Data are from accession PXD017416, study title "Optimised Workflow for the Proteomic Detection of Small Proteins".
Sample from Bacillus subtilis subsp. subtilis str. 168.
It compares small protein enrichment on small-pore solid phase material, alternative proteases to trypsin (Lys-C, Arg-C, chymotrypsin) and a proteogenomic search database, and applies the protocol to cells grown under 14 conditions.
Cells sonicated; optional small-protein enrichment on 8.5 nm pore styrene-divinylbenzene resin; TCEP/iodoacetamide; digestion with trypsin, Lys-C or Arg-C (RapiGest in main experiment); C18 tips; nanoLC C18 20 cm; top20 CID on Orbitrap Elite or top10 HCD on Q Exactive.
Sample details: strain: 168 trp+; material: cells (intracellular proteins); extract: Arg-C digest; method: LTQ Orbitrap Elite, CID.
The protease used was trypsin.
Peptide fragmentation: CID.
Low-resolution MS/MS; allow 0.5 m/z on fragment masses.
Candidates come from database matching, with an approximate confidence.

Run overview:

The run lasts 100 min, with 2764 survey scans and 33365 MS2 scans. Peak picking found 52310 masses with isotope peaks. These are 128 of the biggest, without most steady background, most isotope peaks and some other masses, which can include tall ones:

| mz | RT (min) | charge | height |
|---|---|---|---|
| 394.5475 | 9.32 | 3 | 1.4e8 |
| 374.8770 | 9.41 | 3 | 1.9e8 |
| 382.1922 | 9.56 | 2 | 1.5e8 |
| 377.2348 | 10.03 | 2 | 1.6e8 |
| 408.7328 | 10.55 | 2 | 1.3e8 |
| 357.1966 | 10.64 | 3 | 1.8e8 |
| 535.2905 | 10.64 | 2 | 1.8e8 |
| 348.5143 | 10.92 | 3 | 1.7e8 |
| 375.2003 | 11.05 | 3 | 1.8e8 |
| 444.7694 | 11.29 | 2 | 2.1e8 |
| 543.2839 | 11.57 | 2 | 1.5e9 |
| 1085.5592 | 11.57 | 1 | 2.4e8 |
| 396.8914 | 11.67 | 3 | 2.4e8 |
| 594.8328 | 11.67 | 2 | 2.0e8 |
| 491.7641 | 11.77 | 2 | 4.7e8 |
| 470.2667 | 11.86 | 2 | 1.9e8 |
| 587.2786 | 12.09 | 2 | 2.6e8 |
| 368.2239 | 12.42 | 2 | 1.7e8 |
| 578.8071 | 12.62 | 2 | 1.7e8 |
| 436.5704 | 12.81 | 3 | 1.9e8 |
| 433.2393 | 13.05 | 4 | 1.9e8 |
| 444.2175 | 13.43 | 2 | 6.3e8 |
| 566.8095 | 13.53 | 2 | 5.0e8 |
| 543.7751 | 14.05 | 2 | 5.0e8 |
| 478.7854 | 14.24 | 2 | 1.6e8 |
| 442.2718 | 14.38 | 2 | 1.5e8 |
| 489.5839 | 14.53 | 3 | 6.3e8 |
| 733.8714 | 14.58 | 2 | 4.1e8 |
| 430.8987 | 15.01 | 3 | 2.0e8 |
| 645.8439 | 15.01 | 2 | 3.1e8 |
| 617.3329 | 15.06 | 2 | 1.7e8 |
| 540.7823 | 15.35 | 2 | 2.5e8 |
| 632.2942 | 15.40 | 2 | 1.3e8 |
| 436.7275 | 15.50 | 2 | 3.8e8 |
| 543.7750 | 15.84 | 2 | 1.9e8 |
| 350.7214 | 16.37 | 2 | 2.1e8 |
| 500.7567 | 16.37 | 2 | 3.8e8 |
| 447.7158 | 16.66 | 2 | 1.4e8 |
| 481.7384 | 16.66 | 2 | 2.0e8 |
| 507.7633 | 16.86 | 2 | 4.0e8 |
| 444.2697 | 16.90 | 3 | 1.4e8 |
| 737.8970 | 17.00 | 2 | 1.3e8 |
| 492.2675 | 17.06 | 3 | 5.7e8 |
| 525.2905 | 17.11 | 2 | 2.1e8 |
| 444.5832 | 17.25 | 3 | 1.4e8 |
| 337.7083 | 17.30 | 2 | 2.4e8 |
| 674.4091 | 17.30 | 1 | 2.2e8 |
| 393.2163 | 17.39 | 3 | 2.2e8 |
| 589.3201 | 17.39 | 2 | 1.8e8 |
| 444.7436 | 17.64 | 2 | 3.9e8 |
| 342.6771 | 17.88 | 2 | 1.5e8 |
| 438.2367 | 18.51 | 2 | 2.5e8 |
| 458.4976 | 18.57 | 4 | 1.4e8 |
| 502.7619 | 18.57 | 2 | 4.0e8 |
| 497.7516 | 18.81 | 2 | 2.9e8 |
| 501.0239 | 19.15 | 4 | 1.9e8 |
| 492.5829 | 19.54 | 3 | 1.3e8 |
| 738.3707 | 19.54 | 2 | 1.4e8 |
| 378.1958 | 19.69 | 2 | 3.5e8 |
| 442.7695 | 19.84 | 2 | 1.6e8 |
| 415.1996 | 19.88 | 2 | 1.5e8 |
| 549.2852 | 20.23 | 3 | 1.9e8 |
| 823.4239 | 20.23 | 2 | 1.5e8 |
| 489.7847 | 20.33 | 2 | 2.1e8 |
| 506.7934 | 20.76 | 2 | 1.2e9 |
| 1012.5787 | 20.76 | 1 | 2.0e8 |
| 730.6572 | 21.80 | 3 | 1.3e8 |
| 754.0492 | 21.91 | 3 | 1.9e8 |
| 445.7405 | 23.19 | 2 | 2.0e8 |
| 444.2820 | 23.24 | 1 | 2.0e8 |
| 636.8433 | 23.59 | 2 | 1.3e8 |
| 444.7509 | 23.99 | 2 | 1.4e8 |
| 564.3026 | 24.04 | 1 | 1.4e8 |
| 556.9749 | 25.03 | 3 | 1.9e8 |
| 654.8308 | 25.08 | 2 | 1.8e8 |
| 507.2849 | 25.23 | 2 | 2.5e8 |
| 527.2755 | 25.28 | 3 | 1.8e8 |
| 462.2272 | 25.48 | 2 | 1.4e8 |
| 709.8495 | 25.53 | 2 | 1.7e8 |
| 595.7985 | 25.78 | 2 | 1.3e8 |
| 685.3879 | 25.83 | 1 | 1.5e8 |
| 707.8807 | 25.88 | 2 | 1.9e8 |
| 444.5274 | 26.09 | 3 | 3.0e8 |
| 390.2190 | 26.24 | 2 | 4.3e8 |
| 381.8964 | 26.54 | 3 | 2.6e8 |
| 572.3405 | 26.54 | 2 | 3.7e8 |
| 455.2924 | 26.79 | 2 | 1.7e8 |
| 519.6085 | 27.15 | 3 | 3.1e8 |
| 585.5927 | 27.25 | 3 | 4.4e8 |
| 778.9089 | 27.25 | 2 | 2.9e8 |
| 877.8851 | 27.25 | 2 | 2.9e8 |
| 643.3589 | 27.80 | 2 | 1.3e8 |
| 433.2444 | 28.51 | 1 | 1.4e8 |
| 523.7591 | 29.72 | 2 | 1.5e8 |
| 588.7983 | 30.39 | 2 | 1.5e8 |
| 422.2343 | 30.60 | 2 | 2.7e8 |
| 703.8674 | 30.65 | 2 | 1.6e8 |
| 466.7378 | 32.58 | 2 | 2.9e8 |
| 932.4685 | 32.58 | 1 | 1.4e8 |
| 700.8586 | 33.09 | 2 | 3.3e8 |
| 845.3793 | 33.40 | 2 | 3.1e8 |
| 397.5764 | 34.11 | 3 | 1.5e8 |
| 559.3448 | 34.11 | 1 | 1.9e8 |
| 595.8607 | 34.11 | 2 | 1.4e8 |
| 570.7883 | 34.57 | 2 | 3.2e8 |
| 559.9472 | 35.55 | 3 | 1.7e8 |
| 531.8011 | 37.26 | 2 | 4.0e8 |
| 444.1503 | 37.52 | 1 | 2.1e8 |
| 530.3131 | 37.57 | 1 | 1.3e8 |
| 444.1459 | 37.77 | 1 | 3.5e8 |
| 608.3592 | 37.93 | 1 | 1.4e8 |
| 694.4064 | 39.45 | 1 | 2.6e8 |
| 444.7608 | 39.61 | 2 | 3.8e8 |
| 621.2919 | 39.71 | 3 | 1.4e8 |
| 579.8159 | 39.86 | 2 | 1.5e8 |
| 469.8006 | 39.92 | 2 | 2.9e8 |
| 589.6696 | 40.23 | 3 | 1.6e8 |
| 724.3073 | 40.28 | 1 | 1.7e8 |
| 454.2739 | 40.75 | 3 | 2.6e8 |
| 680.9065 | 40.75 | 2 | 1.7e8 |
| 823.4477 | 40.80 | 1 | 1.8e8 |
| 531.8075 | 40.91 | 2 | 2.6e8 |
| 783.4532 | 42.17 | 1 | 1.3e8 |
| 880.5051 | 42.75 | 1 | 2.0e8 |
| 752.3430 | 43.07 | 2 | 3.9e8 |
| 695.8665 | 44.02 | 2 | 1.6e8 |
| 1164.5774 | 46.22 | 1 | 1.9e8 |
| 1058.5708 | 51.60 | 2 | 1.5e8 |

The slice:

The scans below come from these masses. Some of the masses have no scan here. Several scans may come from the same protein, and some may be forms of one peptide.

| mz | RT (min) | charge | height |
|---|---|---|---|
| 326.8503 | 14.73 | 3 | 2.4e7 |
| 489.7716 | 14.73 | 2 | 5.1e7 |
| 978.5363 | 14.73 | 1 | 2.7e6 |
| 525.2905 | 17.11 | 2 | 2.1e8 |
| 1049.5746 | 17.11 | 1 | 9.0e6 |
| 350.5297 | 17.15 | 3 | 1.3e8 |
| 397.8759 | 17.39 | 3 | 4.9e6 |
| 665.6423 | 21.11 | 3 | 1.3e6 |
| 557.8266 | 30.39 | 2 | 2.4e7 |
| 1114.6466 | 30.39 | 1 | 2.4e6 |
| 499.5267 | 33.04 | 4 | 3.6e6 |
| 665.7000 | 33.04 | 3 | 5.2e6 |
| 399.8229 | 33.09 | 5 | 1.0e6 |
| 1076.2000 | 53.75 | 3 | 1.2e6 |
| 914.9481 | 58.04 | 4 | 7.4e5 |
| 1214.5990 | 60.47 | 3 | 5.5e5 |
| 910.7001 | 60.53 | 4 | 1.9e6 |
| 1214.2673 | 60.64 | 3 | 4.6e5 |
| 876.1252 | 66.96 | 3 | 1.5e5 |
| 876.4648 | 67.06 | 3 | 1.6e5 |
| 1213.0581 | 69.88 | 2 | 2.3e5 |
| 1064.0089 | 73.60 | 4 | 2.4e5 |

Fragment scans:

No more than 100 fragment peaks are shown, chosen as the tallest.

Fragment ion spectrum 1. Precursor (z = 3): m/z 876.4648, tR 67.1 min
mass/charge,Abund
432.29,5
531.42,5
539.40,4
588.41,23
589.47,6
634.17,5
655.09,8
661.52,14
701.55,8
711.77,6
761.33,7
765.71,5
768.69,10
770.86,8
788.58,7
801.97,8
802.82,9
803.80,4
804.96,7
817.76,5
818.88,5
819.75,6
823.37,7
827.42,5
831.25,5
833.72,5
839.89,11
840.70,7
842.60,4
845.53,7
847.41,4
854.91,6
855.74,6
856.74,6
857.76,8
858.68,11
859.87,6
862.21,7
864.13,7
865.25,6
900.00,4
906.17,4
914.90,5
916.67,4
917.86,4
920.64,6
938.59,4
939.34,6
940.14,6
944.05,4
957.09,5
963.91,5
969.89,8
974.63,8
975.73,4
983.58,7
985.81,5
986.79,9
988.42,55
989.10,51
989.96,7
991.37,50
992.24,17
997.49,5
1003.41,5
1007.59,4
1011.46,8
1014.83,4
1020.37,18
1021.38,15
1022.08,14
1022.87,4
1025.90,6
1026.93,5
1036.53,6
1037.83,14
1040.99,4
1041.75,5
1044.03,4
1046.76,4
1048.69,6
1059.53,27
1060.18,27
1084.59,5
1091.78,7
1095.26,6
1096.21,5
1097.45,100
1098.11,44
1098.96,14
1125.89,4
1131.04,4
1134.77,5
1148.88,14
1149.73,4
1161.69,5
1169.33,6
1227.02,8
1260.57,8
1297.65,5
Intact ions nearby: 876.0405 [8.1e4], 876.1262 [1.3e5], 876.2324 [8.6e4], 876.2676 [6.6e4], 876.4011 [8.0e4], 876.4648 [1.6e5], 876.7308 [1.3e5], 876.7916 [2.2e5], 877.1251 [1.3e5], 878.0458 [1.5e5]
Annotated peaks: 432.29 [y4], 531.42 [y5], 588.41 [y6], 589.47 [y6 M+1], 701.55 [y7], 788.58 [y8], 974.63 [y10], 975.73 [y10 M+1], 1011.46 [b18-H2O++], 1020.37 [b18++], 1084.59 [b10], 1098.11 [b20++], 1227.02 [b23++], 1297.65 [y12]
Peptide call: LKTIIEQ(+0.98)AEGFVYC(+57.02)VSSLGVTGVR
Confidence: 0.45
Other candidates: LKTIIEQAEGFVYC(+57.02)VSSLGVTGVR via the M+1 peak 0.45
Protein: Tryptophan synthase alpha chain (trpA, P07601)

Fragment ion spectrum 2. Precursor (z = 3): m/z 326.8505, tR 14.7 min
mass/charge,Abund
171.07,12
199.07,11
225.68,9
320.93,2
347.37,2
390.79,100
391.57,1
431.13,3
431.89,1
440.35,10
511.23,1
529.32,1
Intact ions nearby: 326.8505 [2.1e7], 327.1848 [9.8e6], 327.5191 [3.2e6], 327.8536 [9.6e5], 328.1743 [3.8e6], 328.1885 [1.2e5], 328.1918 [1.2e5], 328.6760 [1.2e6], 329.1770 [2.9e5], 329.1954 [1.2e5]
Annotated peaks: 171.07 [a2], 199.07 [b2], 225.68 [y3++], 320.93 [parent-H2O+++], 390.79 [y7++], 431.13 [y8-H2O++], 440.35 [y8++], 529.32 [b6]
Peptide call: VVSAGDFKR
Confidence: 0.99
Protein: Large ribosomal subunit protein bL35 (rpmI, P55874)

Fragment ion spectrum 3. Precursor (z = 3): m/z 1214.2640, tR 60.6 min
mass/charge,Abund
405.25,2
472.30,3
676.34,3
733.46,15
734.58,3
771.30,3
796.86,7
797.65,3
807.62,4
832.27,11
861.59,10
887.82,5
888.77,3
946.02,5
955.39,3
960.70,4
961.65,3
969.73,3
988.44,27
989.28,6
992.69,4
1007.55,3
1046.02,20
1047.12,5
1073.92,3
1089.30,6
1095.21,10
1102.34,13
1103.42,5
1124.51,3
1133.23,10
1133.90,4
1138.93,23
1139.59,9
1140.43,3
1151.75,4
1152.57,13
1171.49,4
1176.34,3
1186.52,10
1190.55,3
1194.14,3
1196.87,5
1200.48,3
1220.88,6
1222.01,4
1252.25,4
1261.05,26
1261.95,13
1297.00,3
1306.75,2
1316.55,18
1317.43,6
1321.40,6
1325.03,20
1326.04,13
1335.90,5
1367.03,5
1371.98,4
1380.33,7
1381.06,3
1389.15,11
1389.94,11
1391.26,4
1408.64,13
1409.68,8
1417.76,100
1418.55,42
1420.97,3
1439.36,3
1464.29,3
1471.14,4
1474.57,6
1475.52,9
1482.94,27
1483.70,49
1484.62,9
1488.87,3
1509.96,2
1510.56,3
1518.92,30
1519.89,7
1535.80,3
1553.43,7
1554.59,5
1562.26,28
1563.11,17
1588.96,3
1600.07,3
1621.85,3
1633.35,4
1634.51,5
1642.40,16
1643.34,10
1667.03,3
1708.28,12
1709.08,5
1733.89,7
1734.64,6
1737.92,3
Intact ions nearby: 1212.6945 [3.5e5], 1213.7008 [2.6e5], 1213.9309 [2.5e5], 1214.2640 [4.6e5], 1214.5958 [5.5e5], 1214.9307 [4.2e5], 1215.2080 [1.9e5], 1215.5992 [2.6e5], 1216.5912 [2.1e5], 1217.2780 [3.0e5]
Annotated peaks: 676.34 [b6], 733.46 [y6], 734.58 [y6 M+1], 832.27 [y15++], 861.59 [y7], 960.70 [y8], 961.65 [y8 M+1], 988.44 [y18++], 1046.02 [y19++], 1095.21 [y30+++], 1102.34 [b10-H2O or y20++], 1138.93 [y31+++], 1152.57 [y21++], 1190.55 [b11-NH3], 1261.05 [y23++], 1325.03 [y24++], 1335.90 [y11], 1389.15 [y25++], 1408.64 [y26-H2O++], 1417.76 [y26++], 1483.70 [y27++], 1518.92 [y28++], 1562.26 [y29++], 1642.40 [y30++], 1708.28 [y31++], 1733.89 [b32++]
Peptide call: IIMC(+57.02)SAMGQQSMVIDAIQ(+0.98)AGAKDFIVKPFQADR
Confidence: 0.45
Other candidates: IIMC(+57.02)SAMGQQ(+0.98)SMVIDAIQAGAKDFIVKPFQADR 0.15; anything else 0.40
Protein: Chemotaxis protein CheY (cheY, P24072), if the peptide is right

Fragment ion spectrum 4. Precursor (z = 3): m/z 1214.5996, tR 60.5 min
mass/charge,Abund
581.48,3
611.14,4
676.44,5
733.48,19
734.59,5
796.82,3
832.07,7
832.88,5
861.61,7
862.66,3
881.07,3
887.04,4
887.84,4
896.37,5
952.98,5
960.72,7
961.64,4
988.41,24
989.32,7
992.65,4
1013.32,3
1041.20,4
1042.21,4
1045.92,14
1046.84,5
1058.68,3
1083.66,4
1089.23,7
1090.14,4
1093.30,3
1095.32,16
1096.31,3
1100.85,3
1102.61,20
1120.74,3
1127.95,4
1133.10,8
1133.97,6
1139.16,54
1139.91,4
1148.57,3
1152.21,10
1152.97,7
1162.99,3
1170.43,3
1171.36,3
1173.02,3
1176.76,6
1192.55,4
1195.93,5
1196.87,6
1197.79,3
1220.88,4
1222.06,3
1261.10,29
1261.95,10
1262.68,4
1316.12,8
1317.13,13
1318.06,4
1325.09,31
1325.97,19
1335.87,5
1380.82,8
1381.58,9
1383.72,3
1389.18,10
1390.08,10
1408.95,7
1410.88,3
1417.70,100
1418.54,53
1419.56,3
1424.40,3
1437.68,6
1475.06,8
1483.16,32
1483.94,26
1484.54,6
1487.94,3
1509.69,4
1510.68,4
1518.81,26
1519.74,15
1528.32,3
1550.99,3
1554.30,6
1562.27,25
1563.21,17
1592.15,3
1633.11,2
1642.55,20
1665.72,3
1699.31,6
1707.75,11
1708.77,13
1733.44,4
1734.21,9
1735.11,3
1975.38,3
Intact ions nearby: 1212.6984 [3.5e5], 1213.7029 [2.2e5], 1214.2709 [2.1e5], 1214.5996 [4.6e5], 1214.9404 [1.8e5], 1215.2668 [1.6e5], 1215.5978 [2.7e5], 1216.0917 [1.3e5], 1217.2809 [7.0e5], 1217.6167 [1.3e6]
Annotated peaks: 676.44 [b6], 733.48 [y6], 734.59 [y6 M+1], 861.61 [y7], 862.66 [y7 M+1], 952.98 [y17++], 960.72 [y8], 961.64 [y8 M+1], 988.41 [y18++], 1095.32 [y30+++], 1102.61 [y20++ or b10-H2O], 1139.16 [y31+++], 1152.21 [y21++], 1261.10 [y23++], 1325.09 [y24++], 1335.87 [y11], 1381.58 [b26-H2O++], 1389.18 [y25++], 1417.70 [y26++], 1437.68 [b13], 1483.16 [y27++], 1518.81 [y28++], 1562.27 [y29++], 1642.55 [y30++], 1665.72 [b15], 1707.75 [y31++], 1734.21 [b32++]
Peptide call: IIMC(+57.02)SAMGQQSMVIDAIQ(+0.98)AGAKDFIVKPFQADR via the M+1 peak
Confidence: 0.85
Other candidates: IIMC(+57.02)SAMGQQSMVIDAIQAGAKDFIVKPFQ(+0.98)ADR via the M+1 peak 0.05
Protein: Chemotaxis protein CheY (cheY, P24072)

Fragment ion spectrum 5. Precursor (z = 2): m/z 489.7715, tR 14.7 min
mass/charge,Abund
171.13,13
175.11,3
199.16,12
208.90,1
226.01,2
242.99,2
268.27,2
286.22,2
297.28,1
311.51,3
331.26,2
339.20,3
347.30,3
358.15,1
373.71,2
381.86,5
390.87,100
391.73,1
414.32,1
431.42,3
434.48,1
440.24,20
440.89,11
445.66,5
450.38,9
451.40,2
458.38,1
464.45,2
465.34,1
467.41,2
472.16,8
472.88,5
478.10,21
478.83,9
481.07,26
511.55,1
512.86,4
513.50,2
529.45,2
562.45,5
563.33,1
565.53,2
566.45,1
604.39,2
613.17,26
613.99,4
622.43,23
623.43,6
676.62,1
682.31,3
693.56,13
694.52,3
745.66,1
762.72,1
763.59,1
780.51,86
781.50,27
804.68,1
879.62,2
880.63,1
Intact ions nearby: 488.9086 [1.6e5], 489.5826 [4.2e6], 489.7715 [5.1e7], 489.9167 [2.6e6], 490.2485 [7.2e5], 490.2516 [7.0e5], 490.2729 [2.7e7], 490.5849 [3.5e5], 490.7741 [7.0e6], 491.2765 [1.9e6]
Same neutral mass as scan 2, in a different charge state and at about the same time. Shared peaks include scan 2's b2, b6, y7++ and y8++.
Annotated peaks: 171.13 [a2], 175.11 [y1], 199.16 [b2], 268.27 [b3-H2O], 339.20 [b4-H2O], 347.30 [y6++], 390.87 [y7++], 440.24 [y8++], 450.38 [y3], 451.40 [y3 M+1], 481.07 [parent-H2O++], 529.45 [b6], 565.53 [y4], 566.45 [y4 M+1], 604.39 [y5-H2O], 622.43 [y5], 623.43 [y5 M+1], 693.56 [y6], 694.52 [y6 M+1], 780.51 [y7], 781.50 [y7 M+1]
Peptide call: VVSAGDFKR
Confidence: 0.99
Protein: Large ribosomal subunit protein bL35 (rpmI, P55874)

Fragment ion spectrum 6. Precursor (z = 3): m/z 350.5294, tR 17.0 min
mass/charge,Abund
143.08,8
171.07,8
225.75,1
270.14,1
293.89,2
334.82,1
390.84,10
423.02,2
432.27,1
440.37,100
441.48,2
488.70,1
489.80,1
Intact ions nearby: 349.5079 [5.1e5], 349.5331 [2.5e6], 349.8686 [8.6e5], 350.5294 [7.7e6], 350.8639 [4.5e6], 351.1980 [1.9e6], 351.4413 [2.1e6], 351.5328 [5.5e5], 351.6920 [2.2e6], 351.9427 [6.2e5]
Annotated peaks: 143.08 [a2], 171.07 [b2], 390.84 [y7++], 440.37 [y8++]
Peptide call: AVVSAGDFKR
Confidence: 0.90
Protein: Large ribosomal subunit protein bL35 (rpmI, P55874)

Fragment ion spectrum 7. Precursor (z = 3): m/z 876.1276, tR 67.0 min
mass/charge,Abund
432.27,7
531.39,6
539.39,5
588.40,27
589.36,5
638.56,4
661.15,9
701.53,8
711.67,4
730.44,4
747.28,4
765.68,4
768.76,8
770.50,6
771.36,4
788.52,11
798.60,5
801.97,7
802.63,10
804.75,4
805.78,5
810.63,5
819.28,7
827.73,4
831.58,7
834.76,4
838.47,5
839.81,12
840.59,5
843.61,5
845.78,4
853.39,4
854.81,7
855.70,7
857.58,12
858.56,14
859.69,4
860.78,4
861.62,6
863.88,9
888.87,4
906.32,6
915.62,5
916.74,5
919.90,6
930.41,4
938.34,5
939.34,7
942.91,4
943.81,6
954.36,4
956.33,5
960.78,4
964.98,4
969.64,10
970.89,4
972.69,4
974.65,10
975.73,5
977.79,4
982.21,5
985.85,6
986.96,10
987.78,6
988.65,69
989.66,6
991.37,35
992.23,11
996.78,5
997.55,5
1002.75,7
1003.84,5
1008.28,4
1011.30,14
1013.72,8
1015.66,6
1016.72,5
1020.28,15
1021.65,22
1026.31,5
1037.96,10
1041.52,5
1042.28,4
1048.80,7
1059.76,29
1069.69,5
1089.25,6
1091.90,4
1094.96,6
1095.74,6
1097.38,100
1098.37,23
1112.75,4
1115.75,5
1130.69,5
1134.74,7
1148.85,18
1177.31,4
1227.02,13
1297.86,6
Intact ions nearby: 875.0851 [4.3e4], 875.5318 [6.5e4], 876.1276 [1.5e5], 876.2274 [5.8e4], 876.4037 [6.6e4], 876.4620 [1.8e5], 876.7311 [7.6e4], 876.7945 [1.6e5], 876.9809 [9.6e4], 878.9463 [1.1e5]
Annotated peaks: 432.27 [y4], 531.39 [y5], 588.40 [y6], 589.36 [y6 M+1], 701.53 [y7], 788.52 [y8], 857.58 [y9-H2O], 858.56 [y9-NH3], 859.69 [y9-NH3 M+1], 974.65 [y10], 975.73 [y10 M+1], 1011.30 [b18-H2O++], 1020.28 [b18++], 1134.74 [y11], 1148.85 [b21++], 1227.02 [b23++], 1297.86 [y12]
Peptide call: LKTIIEQAEGFVYC(+57.02)VSSLGVTGVR
Confidence: 0.99
Protein: Tryptophan synthase alpha chain (trpA, P07601)

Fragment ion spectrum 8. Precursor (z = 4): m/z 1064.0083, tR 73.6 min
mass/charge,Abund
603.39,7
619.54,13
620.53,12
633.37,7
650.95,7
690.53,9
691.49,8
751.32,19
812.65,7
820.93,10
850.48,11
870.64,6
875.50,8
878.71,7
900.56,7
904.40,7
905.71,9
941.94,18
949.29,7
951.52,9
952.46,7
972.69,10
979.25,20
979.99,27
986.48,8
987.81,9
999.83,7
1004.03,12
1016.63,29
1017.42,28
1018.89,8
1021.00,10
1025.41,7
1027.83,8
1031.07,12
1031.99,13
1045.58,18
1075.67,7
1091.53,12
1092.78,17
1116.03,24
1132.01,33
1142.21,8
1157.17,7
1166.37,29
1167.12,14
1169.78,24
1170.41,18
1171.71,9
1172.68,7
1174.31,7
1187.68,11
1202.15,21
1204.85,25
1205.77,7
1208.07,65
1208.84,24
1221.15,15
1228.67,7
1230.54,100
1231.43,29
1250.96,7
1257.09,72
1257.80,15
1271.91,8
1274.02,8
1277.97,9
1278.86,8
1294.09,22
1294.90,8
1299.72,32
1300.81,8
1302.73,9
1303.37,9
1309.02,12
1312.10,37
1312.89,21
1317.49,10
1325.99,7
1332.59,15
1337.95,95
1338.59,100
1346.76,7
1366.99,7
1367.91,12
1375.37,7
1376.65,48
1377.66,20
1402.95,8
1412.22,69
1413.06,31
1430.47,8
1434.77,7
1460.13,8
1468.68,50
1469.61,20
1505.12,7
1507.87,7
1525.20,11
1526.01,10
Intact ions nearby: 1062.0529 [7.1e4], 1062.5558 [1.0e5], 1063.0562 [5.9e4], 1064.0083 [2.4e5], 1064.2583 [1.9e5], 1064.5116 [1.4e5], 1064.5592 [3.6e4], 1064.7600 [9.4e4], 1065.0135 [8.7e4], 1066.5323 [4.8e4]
Annotated peaks: none made
Peptide call: unidentified

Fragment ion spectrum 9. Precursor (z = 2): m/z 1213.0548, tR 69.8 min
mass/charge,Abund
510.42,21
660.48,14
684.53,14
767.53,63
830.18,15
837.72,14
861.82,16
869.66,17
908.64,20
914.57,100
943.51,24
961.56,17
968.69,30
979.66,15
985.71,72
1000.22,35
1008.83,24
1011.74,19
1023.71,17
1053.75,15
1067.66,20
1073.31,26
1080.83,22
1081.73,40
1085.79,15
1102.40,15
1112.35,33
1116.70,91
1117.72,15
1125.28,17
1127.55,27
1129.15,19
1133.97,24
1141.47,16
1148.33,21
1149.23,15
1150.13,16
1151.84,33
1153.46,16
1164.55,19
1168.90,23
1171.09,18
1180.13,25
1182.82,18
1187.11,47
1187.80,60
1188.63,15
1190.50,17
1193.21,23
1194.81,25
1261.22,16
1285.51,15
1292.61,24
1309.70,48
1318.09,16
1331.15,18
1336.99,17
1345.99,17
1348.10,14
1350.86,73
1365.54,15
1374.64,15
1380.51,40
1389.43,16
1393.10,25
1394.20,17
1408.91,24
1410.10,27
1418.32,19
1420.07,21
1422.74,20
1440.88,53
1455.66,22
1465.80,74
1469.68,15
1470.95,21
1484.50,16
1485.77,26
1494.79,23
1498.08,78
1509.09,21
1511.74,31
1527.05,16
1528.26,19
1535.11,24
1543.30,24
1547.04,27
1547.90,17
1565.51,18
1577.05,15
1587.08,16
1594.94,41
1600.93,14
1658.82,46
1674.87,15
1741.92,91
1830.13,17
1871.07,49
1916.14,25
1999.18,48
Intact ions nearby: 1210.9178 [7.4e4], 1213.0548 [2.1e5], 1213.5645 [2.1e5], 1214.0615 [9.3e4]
Annotated peaks: 510.42 [y4], 684.53 [b6], 767.53 [y7], 914.57 [y8], 943.51 [b8-NH3], 985.71 [y9], 1000.22 [y17++], 1116.70 [y10], 1117.72 [y10 M+1], 1187.80 [y11], 1188.63 [y11 M+1], 1292.61 [b11-NH3], 1309.70 [b11], 1350.86 [y12], 1422.74 [b12-H2O], 1440.88 [b12], 1465.80 [y13], 1494.79 [b13-NH3], 1511.74 [b13], 1594.94 [y14], 1658.82 [b14], 1741.92 [y15], 1871.07 [y16], 1999.18 [y17]
Peptide call: NQALQEFEDYAMAFSGLYSLK
Confidence: 0.99
Protein: Tryptophan synthase alpha chain (trpA, P07601)

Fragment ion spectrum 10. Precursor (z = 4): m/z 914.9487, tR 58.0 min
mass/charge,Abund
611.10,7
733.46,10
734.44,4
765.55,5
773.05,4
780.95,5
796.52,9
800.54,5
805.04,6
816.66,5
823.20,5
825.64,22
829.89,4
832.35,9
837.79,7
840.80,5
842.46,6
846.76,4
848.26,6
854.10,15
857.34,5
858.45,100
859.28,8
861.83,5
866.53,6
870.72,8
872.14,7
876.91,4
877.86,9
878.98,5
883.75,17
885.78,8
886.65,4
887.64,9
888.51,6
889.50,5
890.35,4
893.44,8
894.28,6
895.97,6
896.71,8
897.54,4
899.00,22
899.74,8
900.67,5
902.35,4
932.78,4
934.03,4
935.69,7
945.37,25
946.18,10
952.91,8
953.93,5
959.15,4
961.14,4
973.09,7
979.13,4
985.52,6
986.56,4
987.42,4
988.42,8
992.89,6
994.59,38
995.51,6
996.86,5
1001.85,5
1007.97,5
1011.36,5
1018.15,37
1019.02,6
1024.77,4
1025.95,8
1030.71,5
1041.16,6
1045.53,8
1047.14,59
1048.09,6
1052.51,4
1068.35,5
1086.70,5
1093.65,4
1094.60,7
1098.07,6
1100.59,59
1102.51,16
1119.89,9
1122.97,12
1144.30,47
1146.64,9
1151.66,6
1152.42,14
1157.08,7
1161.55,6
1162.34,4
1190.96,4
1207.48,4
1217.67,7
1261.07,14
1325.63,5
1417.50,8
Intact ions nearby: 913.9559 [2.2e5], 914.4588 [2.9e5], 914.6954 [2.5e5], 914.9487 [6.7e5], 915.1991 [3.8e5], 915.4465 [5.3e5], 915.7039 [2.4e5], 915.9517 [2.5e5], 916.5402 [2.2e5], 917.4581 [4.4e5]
Annotated peaks: 733.46 [y6], 734.44 [y6 M+1], 796.52 [y14++], 887.64 [y16-H2O++], 896.71 [y16++], 952.91 [y17++], 988.42 [y18++], 994.59 [y27+++], 1018.15 [y28+++], 1047.14 [y29+++], 1100.59 [y30+++], 1102.51 [y20++], 1144.30 [y31+++], 1152.42 [y21++ or b22-H2O++], 1261.07 [y23++]
Peptide call: IIMC(+57.02)SAM(+15.99)GQQSMVIDAIQ(+0.98)AGAKDFIVKPFQADR
Confidence: 0.35
Other candidates: IIMC(+57.02)SAM(+15.99)GQQSMVIDAIQAGAKDFIVKPFQ(+0.98)ADR 0.15; IIM(+15.99)C(+57.02)SAMGQQSMVIDAIQAGAKDFIVKPFQ(+0.98)ADR 0.10; IIMC(+57.02)SAM(+15.99)GQQSMVIDAIQAGAKDFIVKPFQADR via the M+1 peak 0.10; anything else 0.30
Protein: Chemotaxis protein CheY (cheY, P24072), if the peptide is right

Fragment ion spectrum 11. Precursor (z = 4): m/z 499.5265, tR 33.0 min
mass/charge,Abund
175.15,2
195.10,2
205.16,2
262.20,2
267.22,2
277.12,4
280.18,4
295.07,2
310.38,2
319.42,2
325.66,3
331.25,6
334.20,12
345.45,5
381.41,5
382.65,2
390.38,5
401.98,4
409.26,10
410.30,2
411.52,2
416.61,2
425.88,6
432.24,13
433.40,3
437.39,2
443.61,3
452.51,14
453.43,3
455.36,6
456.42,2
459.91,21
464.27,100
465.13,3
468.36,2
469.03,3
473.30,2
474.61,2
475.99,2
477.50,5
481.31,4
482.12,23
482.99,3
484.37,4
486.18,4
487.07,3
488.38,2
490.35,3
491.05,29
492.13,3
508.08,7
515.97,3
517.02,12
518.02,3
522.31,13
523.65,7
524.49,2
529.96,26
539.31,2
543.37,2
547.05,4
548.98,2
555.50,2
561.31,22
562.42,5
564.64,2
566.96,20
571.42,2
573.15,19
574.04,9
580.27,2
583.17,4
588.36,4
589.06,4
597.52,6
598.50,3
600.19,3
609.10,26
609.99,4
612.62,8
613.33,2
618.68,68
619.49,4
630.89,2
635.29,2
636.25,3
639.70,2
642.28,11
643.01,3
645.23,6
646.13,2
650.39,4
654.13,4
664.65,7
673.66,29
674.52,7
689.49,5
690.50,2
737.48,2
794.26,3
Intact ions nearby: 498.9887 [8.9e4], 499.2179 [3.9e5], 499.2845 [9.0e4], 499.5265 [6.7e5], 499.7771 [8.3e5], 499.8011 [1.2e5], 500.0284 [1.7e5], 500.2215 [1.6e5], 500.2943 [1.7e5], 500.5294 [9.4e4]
Annotated peaks: 280.18 [b3], 331.25 [y3], 409.26 [b4], 410.30 [b4 M+1], 432.24 [y4], 433.40 [y4 M+1], 452.51 [y8++], 482.12 [b9++], 517.02 [y9++], 522.31 [b5], 529.96 [y14+++], 561.31 [y5], 562.42 [y5 M+1], 573.15 [y10++ or y15+++], 609.10 [y11++], 618.68 [y16+++], 642.28 [y17+++], 650.39 [b6], 673.66 [y12++], 689.49 [y6], 690.50 [y6 M+1]
Peptide call: AAHELKEALETLKETGVR
Confidence: 0.99
Protein: Peroxide operon regulator (perR, P71086)

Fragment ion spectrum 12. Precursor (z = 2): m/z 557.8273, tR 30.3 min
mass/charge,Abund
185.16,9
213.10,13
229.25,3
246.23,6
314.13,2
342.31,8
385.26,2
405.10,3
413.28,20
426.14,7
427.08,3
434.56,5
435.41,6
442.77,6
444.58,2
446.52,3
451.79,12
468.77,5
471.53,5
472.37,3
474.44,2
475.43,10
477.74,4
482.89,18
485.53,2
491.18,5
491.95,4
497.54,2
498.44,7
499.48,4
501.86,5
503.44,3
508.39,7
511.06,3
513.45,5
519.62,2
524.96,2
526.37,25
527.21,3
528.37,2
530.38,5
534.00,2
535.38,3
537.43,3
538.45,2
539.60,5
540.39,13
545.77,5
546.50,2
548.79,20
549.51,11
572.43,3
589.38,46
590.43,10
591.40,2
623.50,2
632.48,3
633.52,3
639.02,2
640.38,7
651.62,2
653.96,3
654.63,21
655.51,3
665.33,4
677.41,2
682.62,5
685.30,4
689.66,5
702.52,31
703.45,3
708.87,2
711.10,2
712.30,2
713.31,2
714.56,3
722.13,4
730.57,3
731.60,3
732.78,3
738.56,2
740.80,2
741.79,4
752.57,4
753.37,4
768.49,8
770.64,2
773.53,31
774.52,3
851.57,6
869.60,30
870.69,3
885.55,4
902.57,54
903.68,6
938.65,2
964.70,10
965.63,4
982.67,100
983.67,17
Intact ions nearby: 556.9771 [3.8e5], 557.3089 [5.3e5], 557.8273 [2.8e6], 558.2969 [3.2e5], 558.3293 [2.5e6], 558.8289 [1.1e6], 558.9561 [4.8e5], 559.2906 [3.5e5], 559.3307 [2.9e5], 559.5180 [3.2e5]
Annotated peaks: 185.16 [a2], 213.10 [b2], 246.23 [y2], 342.31 [b3], 413.28 [b4], 451.79 [y8++], 475.43 [y4], 526.37 [b5], 527.21 [b5 M+1], 548.79 [parent-H2O++], 589.38 [y5], 590.43 [y5 M+1], 623.50 [b6-NH3], 640.38 [b6], 702.52 [y6], 703.45 [y6 M+1], 768.49 [b7], 773.53 [y7], 774.52 [y7 M+1], 851.57 [b8-H2O], 869.60 [b8], 870.69 [b8 M+1], 885.55 [y8-NH3], 902.57 [y8], 903.68 [y8 M+1], 964.70 [b9-H2O], 982.67 [b9], 983.67 [b9 M+1]
Peptide call: VLEAINKTLN
Confidence: 0.99
Protein: Chemotaxis protein CheY (cheY, P24072)

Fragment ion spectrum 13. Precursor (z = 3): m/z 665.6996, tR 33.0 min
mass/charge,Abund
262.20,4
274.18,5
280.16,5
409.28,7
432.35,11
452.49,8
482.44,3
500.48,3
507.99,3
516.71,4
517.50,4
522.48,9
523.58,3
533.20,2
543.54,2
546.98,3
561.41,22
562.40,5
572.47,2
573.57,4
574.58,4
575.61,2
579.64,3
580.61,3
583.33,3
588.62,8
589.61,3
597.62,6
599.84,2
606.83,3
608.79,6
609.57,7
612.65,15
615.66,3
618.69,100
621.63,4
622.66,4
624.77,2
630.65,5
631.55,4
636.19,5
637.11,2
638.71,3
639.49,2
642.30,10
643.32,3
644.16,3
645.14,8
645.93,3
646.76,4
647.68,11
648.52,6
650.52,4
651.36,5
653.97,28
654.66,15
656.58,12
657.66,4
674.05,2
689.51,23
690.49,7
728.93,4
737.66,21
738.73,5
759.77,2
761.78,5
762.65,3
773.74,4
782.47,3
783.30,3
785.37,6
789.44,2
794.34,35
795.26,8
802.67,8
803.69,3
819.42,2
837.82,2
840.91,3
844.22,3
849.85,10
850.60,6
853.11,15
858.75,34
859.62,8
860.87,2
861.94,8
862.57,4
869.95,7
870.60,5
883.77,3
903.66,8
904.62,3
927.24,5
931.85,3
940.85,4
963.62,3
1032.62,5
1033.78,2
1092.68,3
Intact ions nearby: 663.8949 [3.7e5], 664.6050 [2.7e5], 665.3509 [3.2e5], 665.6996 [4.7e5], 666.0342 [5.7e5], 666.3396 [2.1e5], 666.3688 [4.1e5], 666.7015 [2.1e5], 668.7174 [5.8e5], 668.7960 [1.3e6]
The same neutral mass as scan 11, in a different charge state and at about the same time. Recurring here: scan 11's b3, b4, b6, y4, y5, y6, y16+++ and y17+++.
Annotated peaks: 280.16 [b3], 409.28 [b4], 432.35 [y4], 561.41 [y5], 562.40 [y5 M+1], 588.62 [b11-H2O++], 618.69 [y16+++], 642.30 [y17+++], 650.52 [b6], 653.97 [b12++], 689.51 [y6], 690.49 [y6 M+1], 737.66 [y13++], 794.34 [y14++], 802.67 [y7], 803.69 [y7 M+1], 858.75 [y15++], 903.66 [y8], 904.62 [y8 M+1], 963.62 [b9], 1032.62 [y9], 1033.78 [y9 M+1], 1092.68 [b10]
Peptide call: AAHELKEALETLKETGVR
Confidence: 0.99
Protein: Peroxide operon regulator (perR, P71086)

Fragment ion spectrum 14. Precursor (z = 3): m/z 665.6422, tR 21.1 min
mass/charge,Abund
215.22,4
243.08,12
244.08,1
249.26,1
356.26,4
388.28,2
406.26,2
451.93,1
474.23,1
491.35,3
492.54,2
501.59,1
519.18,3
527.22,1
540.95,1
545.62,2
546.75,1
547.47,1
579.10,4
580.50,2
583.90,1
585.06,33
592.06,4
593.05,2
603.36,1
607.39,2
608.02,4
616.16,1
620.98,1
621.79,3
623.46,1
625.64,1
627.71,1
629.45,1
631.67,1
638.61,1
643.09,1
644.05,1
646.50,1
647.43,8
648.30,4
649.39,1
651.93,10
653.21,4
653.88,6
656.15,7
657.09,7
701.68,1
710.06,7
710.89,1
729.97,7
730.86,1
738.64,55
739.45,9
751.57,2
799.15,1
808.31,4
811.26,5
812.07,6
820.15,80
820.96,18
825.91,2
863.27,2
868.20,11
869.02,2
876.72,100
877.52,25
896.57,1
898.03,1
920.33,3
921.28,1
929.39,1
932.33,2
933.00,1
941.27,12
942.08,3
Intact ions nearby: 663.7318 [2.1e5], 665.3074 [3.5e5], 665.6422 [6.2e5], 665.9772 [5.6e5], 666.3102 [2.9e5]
Annotated peaks: 215.22 [a2], 243.08 [b2], 356.26 [b3], 519.18 [b4], 585.06 [y14+++], 647.43 [a6], 710.06 [y11++], 738.64 [y12++], 820.15 [y13++], 868.20 [y14-NH3++], 876.72 [y14++], 941.27 [y15++]
Peptide call: LEIYGVC(+57.02)QEC(+57.02)SKKENH via the M+1 peak
Confidence: 0.45
Other candidates: LEIYGVC(+57.02)Q(+0.98)EC(+57.02)SKKENH 0.30; LEIYGVC(+57.02)QEC(+57.02)SKKEN(+0.98)H 0.25
Protein: Peroxide operon regulator (perR, P71086)

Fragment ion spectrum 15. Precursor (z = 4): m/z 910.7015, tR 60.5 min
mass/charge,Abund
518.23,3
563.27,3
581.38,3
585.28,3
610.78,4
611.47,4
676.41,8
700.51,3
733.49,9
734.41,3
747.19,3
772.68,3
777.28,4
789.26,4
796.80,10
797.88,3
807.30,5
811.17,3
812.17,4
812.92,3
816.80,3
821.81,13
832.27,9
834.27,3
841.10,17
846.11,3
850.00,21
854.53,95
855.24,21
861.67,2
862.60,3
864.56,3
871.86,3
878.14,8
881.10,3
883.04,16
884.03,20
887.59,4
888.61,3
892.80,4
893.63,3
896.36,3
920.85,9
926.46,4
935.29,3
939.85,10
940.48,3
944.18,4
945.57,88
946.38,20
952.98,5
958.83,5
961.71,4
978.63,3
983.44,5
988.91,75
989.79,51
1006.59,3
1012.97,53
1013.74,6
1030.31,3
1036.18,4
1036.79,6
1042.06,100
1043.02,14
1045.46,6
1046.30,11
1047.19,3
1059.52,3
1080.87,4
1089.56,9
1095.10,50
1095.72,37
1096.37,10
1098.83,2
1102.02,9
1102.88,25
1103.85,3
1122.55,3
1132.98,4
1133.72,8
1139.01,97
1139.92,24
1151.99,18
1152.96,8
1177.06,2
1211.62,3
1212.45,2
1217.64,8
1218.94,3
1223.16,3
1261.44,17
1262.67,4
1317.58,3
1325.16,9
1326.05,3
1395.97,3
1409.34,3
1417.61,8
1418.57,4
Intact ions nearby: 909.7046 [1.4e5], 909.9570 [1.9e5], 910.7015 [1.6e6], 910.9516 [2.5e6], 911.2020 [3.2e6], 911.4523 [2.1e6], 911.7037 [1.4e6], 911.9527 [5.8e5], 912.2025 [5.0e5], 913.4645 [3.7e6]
Annotated peaks: 518.23 [b4], 676.41 [b6], 733.49 [y6], 734.41 [y6 M+1], 807.30 [b7], 832.27 [y15++], 841.10 [y23+++], 945.57 [y26+++], 988.91 [y27+++], 1012.97 [y28+++], 1095.10 [y30+++], 1102.02 [y20++], 1139.01 [y31+++], 1151.99 [y21++], 1325.16 [y24++]
Peptide call: IIMC(+57.02)SAMGQQSMVIDAIQAGAKDFIVKPFQADR
Confidence: 0.99
Protein: Chemotaxis protein CheY (cheY, P24072)

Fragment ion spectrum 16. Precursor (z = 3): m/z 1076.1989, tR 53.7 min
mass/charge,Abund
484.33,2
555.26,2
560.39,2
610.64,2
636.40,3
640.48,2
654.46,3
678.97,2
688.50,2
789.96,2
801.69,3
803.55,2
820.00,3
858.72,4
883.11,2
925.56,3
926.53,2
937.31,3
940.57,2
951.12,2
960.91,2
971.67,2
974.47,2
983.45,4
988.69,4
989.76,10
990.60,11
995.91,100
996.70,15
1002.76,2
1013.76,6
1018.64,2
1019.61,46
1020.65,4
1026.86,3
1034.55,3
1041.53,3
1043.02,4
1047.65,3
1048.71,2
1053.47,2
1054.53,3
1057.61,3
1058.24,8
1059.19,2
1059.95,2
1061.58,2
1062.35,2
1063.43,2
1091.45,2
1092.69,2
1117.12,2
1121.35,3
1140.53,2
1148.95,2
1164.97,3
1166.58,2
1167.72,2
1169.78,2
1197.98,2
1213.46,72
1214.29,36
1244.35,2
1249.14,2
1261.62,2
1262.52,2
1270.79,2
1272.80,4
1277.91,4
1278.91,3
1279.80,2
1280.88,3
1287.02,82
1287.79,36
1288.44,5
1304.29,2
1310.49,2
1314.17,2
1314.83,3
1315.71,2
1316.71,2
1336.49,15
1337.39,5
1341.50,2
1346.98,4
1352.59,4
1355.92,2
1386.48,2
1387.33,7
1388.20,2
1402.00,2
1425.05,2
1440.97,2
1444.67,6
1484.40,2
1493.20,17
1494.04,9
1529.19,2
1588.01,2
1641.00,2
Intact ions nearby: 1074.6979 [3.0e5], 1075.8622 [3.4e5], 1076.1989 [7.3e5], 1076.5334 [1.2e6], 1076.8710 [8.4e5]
Annotated peaks: none made
Peptide call: none found

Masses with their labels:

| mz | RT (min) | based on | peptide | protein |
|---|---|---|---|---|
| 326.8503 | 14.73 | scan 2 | VVSAGDFKR | rpmI |
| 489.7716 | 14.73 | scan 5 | VVSAGDFKR | rpmI |
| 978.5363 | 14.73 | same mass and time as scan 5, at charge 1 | VVSAGDFKR | rpmI |
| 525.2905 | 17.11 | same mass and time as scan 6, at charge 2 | AVVSAGDFKR | rpmI |
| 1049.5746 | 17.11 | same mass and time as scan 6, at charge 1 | AVVSAGDFKR | rpmI |
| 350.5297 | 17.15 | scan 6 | AVVSAGDFKR | rpmI |
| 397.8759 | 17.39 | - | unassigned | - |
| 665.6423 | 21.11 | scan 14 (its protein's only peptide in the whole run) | LEIYGVC(+57.02)QEC(+57.02)SKKENH via the M+1 peak (uncertain) | perR (rests on one peptide) |
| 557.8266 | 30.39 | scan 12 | VLEAINKTLN | cheY |
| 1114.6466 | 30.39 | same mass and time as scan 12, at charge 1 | VLEAINKTLN | cheY |
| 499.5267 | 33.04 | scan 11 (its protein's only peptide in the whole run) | AAHELKEALETLKETGVR | perR (rests on one peptide) |
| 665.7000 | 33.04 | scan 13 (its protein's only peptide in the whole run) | AAHELKEALETLKETGVR | perR (rests on one peptide) |
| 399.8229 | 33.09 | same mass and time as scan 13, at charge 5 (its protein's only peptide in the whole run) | AAHELKEALETLKETGVR | perR (rests on one peptide) |
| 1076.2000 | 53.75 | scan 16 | unassigned | - |
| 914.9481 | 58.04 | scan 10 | IIMC(+57.02)SAM(+15.99)GQQSMVIDAIQ(+0.98)AGAKDFIVKPFQADR (only a guess) | cheY, if the peptide is right |
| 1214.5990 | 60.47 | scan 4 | IIMC(+57.02)SAMGQQSMVIDAIQ(+0.98)AGAKDFIVKPFQADR via the M+1 peak | cheY |
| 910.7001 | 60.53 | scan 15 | IIMC(+57.02)SAMGQQSMVIDAIQAGAKDFIVKPFQADR | cheY |
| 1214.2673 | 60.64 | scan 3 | IIMC(+57.02)SAMGQQSMVIDAIQ(+0.98)AGAKDFIVKPFQADR (only a guess) | cheY, if the peptide is right |
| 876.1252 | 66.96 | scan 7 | LKTIIEQAEGFVYC(+57.02)VSSLGVTGVR | trpA |
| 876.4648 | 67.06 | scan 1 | LKTIIEQ(+0.98)AEGFVYC(+57.02)VSSLGVTGVR (uncertain) | trpA |
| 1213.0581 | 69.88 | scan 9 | NQALQEFEDYAMAFSGLYSLK | trpA |
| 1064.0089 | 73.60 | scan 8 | unassigned | - |

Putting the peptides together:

- Scans 1, 7 and 9: 2 peptides of Tryptophan synthase alpha chain (trpA, P07601). These scans cover residues 156-179 and 247-267 of its 267 residues.
- Scans 2, 5 and 6: 2 peptides of Large ribosomal subunit protein bL35 (rpmI, P55874). These scans cover residues 48-57 of its 66 residues.
- Scans 4, 12 and 15: 2 peptides of Chemotaxis protein CheY (cheY, P24072). These scans cover residues 78-120 of its 120 residues. Scans 3 and 10 may belong here too.
- Scans 11, 13 and 14: 2 peptides of Peroxide operon regulator (perR, P71086). These scans cover residues 2-19 and 130-145 of its 145 residues.